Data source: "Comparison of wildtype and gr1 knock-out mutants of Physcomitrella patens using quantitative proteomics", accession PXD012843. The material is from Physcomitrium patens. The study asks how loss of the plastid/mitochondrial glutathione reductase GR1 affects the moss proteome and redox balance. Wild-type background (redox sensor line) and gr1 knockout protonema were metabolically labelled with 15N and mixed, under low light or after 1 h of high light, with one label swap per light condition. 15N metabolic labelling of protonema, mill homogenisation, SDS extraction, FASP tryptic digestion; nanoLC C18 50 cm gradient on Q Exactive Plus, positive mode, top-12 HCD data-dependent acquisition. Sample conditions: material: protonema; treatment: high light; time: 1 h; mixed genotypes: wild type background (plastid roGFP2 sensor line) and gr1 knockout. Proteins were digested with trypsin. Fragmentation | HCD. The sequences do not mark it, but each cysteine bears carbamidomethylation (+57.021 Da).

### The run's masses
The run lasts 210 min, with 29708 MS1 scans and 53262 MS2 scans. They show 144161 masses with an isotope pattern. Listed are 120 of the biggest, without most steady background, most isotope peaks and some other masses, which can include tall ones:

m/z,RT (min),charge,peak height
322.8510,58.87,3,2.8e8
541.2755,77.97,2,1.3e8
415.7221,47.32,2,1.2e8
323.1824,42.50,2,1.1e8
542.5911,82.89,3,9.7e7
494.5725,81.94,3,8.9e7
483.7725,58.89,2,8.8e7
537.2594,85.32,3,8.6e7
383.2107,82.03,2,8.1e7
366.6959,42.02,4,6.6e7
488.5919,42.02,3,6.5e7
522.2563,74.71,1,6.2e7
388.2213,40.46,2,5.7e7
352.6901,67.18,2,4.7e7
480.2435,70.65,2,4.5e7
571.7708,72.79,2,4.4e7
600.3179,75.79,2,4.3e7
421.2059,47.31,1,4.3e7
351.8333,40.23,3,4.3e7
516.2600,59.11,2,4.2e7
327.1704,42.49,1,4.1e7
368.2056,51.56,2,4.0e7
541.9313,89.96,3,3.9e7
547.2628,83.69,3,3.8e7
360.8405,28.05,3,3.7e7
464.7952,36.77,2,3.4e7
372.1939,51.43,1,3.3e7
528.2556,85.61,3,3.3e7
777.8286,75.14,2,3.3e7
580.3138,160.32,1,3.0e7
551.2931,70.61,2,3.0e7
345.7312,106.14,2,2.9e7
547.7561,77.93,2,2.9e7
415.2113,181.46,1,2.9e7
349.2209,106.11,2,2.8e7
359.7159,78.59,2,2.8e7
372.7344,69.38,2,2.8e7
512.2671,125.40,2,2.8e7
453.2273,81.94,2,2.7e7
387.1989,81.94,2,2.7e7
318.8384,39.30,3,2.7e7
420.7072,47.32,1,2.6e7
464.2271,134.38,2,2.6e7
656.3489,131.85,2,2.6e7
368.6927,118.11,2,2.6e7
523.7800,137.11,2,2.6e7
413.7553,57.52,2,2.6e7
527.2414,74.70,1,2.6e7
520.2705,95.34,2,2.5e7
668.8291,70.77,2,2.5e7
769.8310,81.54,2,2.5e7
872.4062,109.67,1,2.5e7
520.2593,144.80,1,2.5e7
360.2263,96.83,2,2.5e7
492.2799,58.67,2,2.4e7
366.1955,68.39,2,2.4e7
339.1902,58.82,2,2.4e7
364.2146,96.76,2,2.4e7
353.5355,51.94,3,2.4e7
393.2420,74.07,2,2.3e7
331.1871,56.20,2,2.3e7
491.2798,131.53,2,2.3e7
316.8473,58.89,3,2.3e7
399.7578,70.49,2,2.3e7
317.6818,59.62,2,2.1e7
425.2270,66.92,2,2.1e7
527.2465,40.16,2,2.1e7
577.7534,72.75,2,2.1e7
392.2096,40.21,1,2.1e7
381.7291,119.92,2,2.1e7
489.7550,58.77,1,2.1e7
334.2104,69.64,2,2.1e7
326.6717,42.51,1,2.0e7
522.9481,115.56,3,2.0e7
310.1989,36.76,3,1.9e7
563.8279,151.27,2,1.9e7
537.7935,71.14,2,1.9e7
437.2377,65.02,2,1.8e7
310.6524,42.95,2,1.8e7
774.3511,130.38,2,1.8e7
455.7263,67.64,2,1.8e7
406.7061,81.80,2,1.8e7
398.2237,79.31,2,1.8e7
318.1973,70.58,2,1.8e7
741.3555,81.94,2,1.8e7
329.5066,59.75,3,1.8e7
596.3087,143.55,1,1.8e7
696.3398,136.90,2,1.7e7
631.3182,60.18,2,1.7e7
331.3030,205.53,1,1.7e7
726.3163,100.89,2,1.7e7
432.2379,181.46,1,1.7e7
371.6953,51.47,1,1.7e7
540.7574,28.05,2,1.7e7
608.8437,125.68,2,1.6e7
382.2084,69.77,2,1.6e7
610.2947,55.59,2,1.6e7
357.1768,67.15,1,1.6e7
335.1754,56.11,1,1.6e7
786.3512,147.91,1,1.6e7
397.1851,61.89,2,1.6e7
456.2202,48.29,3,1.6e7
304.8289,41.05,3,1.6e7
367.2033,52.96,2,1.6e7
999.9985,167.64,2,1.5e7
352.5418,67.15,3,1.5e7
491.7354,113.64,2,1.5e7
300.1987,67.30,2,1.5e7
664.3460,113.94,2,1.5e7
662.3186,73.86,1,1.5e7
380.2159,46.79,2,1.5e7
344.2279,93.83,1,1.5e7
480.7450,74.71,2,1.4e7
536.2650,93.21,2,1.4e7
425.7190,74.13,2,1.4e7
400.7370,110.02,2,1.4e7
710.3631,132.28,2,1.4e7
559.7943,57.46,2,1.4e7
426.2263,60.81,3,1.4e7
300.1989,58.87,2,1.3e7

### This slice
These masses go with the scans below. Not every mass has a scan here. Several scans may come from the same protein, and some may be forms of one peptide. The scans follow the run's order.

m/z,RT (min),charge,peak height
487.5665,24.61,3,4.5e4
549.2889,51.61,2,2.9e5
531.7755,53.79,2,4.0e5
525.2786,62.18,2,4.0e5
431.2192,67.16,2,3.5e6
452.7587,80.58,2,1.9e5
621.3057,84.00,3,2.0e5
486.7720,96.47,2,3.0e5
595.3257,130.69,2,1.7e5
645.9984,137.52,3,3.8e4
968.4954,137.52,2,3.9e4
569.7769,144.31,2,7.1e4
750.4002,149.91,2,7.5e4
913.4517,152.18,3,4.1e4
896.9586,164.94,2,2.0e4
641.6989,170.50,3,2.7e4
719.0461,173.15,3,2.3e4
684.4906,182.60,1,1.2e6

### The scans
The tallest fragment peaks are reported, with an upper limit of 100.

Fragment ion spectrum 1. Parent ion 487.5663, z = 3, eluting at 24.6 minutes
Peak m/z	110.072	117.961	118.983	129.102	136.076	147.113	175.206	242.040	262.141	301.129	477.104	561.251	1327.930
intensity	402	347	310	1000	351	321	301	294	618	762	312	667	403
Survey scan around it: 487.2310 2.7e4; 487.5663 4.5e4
Assigned peaks: y1 147.113, y2 262.141, y5 561.251, b2 301.129, y1-H2O 129.102, imm(H) 110.072, imm(Y) 136.076
Putative peptide: YHVENQKPSDDK at M+1 (0.90)

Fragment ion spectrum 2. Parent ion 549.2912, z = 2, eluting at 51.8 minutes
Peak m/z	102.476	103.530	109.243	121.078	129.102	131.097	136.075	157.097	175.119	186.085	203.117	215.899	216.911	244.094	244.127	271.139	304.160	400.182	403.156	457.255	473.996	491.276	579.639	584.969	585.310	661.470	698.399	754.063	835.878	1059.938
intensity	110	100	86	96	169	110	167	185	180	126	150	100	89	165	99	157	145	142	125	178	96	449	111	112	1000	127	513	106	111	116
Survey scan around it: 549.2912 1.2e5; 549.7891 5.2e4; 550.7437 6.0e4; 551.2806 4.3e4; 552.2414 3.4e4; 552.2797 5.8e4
Assigned peaks: y2 244.127, y4 457.255, y6 585.310, y7 698.399, b2 157.097, b3 271.139, b4 400.182, a2 129.102, internal NE 244.094
Putative peptide: VGNELGAGRPQ (0.99)

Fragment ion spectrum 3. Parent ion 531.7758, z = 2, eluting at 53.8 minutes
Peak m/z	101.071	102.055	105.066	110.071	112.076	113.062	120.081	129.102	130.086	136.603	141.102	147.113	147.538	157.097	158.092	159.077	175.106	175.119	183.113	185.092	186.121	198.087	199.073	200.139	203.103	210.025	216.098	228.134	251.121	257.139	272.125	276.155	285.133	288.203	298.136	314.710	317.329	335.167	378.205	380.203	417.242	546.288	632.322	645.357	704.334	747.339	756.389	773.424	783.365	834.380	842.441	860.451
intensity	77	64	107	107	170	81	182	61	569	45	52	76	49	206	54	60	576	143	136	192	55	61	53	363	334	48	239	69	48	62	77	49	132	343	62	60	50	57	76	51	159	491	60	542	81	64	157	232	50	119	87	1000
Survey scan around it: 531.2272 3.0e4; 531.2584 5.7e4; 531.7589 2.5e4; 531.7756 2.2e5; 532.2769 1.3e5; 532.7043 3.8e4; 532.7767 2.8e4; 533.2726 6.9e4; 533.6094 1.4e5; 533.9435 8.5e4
Assigned peaks: y1 175.119, y2 288.203, y3 417.242, y4 546.288, y5 645.357, y6 773.424, y7 860.451, b2 203.103, y1-NH3 158.092, y6-NH3 756.389, y6-H2O²⁺ 378.205, y7-H2O 842.441, b2-H2O 185.092, b3-H2O 272.125, a2 175.106, internal SQ-H2O 198.087, internal QV-CO 200.139, internal SQ 216.098, internal QV 228.134, imm(Q) 101.071, imm(E) 102.055
Putative peptide: TTSQVEELR (0.99)

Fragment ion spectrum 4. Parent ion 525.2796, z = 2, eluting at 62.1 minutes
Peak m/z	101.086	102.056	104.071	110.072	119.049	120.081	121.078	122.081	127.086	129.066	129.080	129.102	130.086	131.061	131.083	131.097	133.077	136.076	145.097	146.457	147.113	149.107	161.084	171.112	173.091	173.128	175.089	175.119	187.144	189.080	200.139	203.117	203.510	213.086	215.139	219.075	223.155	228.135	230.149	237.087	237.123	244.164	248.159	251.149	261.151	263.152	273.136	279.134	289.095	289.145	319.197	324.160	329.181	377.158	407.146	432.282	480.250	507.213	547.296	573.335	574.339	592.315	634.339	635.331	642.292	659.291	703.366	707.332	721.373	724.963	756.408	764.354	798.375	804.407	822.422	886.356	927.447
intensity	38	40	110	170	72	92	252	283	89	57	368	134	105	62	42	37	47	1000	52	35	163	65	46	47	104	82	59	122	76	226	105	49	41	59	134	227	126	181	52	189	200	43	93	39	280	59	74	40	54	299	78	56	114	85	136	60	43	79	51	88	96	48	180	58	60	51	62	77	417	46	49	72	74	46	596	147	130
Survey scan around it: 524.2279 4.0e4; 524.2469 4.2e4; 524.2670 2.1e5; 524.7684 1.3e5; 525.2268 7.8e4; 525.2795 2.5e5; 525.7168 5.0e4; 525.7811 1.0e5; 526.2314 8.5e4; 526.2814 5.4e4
Assigned peaks: y1 147.113, y2 248.159, y3 319.197, y4 432.282, y6 634.339, y7 721.373, y8 822.422, b3 228.135, b4 329.181, y1-H2O 129.102, y1-NH3 130.086, y2-H2O 230.149, y7-H2O 703.366, y8-H2O 804.407, a3 200.139
Putative peptide: GGITSSDLATK (0.99)

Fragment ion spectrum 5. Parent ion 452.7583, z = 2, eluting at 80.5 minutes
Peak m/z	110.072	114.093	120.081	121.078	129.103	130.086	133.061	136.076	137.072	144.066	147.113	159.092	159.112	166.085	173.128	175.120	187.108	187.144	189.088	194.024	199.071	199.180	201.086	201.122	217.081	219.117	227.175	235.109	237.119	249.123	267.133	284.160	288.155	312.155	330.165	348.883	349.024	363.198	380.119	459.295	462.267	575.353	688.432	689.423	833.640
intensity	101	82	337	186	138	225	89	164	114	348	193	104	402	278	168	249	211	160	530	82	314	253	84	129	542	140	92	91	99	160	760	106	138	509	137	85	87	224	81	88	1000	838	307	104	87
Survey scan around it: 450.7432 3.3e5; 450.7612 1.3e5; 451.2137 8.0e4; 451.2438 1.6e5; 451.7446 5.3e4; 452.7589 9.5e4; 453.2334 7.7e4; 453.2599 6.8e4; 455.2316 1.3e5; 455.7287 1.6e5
Assigned peaks: y1 175.120, y3 363.198, y4 462.267, y5 575.353, y6 688.432, b2 217.081, b3 330.165, b2-H2O 199.071, b3-H2O 312.155, a2 189.088, internal VT-CO 173.128, internal LI-CO 199.180, internal VT 201.122, internal LI 227.175, internal VTS 288.155
Putative peptide: DTLIVTSR (0.99)

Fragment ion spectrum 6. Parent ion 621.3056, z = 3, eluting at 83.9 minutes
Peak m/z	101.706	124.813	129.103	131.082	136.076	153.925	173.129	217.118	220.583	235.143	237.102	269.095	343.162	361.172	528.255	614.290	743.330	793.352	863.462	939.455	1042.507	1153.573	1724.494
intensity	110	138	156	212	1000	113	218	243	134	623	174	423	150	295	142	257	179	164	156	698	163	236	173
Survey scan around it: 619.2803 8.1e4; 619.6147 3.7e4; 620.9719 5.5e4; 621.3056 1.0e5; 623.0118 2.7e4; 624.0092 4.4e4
Assigned peaks: y5 614.290, y6 743.330, y8 939.455, y10 1153.573, y1-H2O 129.103, a2 235.143, imm(Y) 136.076
Putative peptide: VYDSATATLPVESNHEK at M+1 (0.90)

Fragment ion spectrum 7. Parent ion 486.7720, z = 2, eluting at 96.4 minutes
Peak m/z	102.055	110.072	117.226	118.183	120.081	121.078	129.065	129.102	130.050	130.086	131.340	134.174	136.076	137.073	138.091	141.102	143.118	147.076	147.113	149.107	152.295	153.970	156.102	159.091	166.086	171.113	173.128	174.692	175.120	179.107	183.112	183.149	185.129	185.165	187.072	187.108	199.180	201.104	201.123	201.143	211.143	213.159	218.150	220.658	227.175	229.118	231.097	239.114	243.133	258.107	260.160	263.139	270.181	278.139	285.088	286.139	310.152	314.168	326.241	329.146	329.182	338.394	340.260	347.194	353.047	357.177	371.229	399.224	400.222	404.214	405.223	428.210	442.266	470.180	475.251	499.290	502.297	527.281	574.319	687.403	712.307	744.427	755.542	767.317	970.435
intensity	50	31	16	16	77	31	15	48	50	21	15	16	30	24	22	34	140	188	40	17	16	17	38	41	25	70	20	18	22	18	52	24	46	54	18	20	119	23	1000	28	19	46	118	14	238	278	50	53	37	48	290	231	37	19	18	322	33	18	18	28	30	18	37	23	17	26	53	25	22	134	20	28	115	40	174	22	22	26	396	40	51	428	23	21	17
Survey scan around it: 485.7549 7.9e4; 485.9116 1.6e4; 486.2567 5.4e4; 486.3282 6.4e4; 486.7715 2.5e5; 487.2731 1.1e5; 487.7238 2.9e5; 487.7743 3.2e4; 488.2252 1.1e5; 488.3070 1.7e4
Assigned peaks: y1 147.113, y2 218.150, y3 347.194, y4 404.214, y5 475.251, y6 574.319, y7 687.403, y8 744.427, b2 229.118, b3 286.139, b4 399.224, y1-H2O 129.102, y1-NH3 130.086, y3-H2O 329.182, a2 201.123, a4 371.229, internal AG 129.065, internal LG-CO 143.118, internal LG 171.113, internal IV-CO 185.165, internal GE 187.072, internal IV 213.159, internal AGE 258.107, internal GIV 270.181, internal AGEA 329.146, internal VAGE 357.177, imm(E) 102.055
Putative peptide: DLGIVAGEAK (0.99)

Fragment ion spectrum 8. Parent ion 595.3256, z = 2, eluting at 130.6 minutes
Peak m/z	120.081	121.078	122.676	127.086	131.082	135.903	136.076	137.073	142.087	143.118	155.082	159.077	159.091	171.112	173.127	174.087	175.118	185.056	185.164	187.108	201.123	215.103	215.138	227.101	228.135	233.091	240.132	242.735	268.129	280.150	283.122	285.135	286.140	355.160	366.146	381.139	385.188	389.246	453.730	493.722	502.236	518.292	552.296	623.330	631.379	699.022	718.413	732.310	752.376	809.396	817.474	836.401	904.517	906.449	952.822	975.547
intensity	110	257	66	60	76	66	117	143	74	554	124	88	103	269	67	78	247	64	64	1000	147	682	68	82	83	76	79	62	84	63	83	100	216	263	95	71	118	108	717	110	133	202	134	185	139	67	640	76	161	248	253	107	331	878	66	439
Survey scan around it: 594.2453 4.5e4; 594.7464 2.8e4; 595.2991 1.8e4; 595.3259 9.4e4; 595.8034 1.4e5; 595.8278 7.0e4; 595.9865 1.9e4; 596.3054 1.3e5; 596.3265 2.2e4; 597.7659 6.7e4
Assigned peaks: y1 175.118, y3 389.246, y4 518.292, y5 631.379, y6 718.413, y7 817.474, y8 904.517, y9 975.547, b2 215.103, b3 286.140, b3-H2O 268.129, b4-H2O 355.160, a2 187.108, internal AS-CO 131.082, internal VA-CO 143.118, internal AS 159.077, internal VA 171.112, internal SI-CO 173.127, internal SI 201.123, internal TL 215.138
Putative peptide: DVASVSIETLR (0.99)

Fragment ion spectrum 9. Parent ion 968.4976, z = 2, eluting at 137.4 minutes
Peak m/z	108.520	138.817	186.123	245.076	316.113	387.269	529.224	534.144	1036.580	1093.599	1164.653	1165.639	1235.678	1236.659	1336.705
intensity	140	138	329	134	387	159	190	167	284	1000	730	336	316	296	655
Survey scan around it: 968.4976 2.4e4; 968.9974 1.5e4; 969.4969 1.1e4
Assigned peaks: y3 387.269, y9 1036.580, y10 1093.599, y11 1164.653, y12 1235.678, y13 1336.705, b5 529.224, a2 186.123, internal DE 245.076, internal DEA 316.113
Putative peptide: NVDEAATAAGNTGYTIVLR (0.90)

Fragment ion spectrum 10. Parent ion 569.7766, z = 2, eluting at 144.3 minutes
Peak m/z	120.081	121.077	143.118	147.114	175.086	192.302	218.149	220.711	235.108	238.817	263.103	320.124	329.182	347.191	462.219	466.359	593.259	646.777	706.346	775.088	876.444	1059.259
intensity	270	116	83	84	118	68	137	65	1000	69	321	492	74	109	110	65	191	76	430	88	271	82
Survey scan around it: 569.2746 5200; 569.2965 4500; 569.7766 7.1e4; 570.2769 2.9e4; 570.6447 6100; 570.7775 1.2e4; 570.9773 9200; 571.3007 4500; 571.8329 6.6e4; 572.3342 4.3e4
Assigned peaks: y1 147.114, y2 218.149, y3 347.191, y4 462.219, y5 593.259, y6 706.346, y8 876.444, b2 263.103, b3 320.124, y3-H2O 329.182, a2 235.108, imm(F) 120.081
Putative peptide: DFGIIMDEAK (0.99)

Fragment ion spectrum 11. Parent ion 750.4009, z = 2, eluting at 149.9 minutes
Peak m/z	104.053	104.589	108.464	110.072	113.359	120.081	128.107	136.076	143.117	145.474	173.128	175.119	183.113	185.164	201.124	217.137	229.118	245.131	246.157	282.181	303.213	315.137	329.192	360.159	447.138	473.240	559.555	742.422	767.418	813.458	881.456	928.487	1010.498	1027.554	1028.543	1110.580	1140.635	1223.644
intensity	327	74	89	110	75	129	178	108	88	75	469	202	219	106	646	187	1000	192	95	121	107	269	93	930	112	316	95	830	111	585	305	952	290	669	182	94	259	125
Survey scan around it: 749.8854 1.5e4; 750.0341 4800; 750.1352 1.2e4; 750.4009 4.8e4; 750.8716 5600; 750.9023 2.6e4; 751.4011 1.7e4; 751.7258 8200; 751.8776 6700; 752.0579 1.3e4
Assigned peaks: y1 175.119, y2 246.157, y8 742.422, y9 813.458, y10 928.487, y11 1027.554, y12 1140.635, b2 229.118, b3 360.159, b4 473.240, a2 201.124, internal LM-CO 217.137, internal LM 245.131, imm(M) 104.053
Putative peptide: DLMLVDAPVSGGVAR (0.99)

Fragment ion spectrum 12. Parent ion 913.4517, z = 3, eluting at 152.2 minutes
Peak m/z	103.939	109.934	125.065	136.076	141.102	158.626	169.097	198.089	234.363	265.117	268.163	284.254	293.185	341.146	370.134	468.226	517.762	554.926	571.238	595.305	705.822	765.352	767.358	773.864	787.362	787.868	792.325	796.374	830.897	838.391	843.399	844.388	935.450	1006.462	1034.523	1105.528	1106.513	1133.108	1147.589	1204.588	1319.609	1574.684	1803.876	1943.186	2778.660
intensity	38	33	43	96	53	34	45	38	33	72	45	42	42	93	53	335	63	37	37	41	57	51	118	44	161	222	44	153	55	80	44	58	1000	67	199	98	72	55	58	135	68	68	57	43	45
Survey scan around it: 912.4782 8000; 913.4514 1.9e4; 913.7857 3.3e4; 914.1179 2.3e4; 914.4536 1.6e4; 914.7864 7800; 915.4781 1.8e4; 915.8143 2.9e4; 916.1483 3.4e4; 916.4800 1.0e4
Assigned peaks: y5 595.305, y7 767.358, y8 838.391, y9 935.450, y9²⁺ 468.226, y10 1034.523, y10²⁺ 517.762, y11 1147.589, b2 265.117, b7 843.399, b8 1006.462, b9 1105.528, b10 1204.588, b11 1319.609, b14²⁺ 796.374, b16 1803.876, b14-NH3 1574.684, b14-H2O²⁺ 787.362, b14-NH3²⁺ 787.868, b15-NH3²⁺ 844.388, internal PA-CO 141.102, internal PA 169.097, internal VPA 268.163, internal PAGD 341.146, internal PAGDTE 571.238, imm(Y) 136.076
Putative peptide: YTINDVHYVVDGNTLVPAGDTEFAK (0.99)

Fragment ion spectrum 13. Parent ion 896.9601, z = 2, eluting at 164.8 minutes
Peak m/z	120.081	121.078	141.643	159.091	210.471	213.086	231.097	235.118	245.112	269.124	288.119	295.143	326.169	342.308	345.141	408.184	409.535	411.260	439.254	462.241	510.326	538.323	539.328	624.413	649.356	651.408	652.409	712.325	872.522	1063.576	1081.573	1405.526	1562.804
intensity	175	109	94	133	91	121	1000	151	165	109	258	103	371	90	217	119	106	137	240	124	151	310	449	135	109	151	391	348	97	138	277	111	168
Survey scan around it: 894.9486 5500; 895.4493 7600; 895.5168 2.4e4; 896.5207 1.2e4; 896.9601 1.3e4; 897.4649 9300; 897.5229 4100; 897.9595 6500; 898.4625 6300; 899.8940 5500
Assigned peaks: y2 231.097, y3 288.119, y4 345.141, y8 712.325, b2 235.118, b4 462.241, b9 1081.573, b15 1562.804, y2-H2O 213.086, b9-H2O 1063.576, internal PGN 269.124, imm(F) 120.081
Putative peptide: HPNIPYIVFPGNVGGPD (0.90)

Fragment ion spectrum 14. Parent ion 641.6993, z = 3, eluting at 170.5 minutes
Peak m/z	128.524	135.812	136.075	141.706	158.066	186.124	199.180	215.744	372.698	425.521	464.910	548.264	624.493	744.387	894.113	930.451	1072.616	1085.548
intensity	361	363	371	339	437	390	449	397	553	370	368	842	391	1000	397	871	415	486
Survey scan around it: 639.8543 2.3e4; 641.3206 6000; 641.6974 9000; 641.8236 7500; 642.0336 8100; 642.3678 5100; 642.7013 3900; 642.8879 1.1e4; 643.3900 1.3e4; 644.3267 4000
Assigned peaks: y6 548.264, y8 744.387, y8²⁺ 372.698, y10 930.451, a2 199.180
Putative peptide: LLEQGLLLLDAPVSGGAEK (0.60)

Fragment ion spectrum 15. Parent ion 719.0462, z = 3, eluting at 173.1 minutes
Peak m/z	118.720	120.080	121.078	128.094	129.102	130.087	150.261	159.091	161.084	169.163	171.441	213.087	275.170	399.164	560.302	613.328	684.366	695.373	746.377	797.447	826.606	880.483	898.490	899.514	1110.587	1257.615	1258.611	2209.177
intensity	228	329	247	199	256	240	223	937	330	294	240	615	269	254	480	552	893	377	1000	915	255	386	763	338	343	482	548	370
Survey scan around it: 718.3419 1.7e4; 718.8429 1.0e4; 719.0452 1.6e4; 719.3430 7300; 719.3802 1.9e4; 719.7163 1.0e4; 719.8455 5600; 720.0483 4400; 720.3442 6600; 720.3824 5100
Assigned peaks: y2 275.170, y5 560.302, y6 746.377, y10 1257.615, b5 613.328, b6 684.366, b7 797.447, b8 898.490, b10 1110.587, y1-H2O 129.102, y1-NH3 130.087, b8-H2O 880.483, internal PD 213.087, internal PDW 399.164, imm(W) 159.091, y10+i 1258.611
Putative peptide: RDEVIALTPDWIWGEVQK (0.90)

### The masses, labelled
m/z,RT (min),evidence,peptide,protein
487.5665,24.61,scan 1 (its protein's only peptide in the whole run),YHVENQKPSDDK at M+1,SKP1-like protein (A0A2K1L0C6) (rests on one peptide)
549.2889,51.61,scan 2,VGNELGAGRPQ,Protein DETOXIFICATION (A9T8F7)
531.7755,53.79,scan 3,TTSQVEELR,L-threonate dehydrogenase (A0A2K1IJ05)
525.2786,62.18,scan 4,GGITSSDLATK,L-threonate dehydrogenase (A0A2K1IJ05)
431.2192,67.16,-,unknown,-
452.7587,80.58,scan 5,DTLIVTSR,L-threonate dehydrogenase (A0A2K1IJ05)
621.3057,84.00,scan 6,VYDSATATLPVESNHEK at M+1,Protein DETOXIFICATION (A9T8F7)
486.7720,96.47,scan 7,DLGIVAGEAK,L-threonate dehydrogenase (A0A2K1IJ05)
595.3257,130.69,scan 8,DVASVSIETLR,L-threonate dehydrogenase (A0A2K1IJ05)
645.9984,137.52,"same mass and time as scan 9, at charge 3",NVDEAATAAGNTGYTIVLR,L-threonate dehydrogenase (A0A2K1IJ05)
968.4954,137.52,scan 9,NVDEAATAAGNTGYTIVLR,L-threonate dehydrogenase (A0A2K1IJ05)
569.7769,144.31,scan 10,DFGIIMDEAK,L-threonate dehydrogenase (A0A2K1IJ05)
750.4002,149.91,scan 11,DLMLVDAPVSGGVAR,L-threonate dehydrogenase (A0A2K1IJ05)
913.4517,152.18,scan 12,YTINDVHYVVDGNTLVPAGDTEFAK,L-threonate dehydrogenase (A0A2K1IJ05)
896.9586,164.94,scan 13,HPNIPYIVFPGNVGGPD,L-threonate dehydrogenase (A0A2K1IJ05)
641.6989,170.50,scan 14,LLEQGLLLLDAPVSGGAEK (uncertain),"L-threonate dehydrogenase (A0A2K1IJ05), if the peptide is right"
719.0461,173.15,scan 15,RDEVIALTPDWIWGEVQK,Protein DETOXIFICATION (A9T8F7)
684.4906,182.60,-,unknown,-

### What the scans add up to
- Scans 2, 6 and 15: 3 peptides of Protein DETOXIFICATION (LOC112278793, A9T8F7). These scans cover residues 40-57, 342-352 and 495-511 of its 531 residues.
- Scans 3, 4, 5, 7, 8, 9, 10, 11, 12 and 13: 10 peptides of L-threonate dehydrogenase (LOC112275917, A0A2K1IJ05). These scans cover residues 250-259, 438-452, 566-575, 740-758, 796-820, 847-857, 952-960, 1005-1012, 1052-1062 and 1090-1106 of its 1399 residues. Scan 14 may belong here too.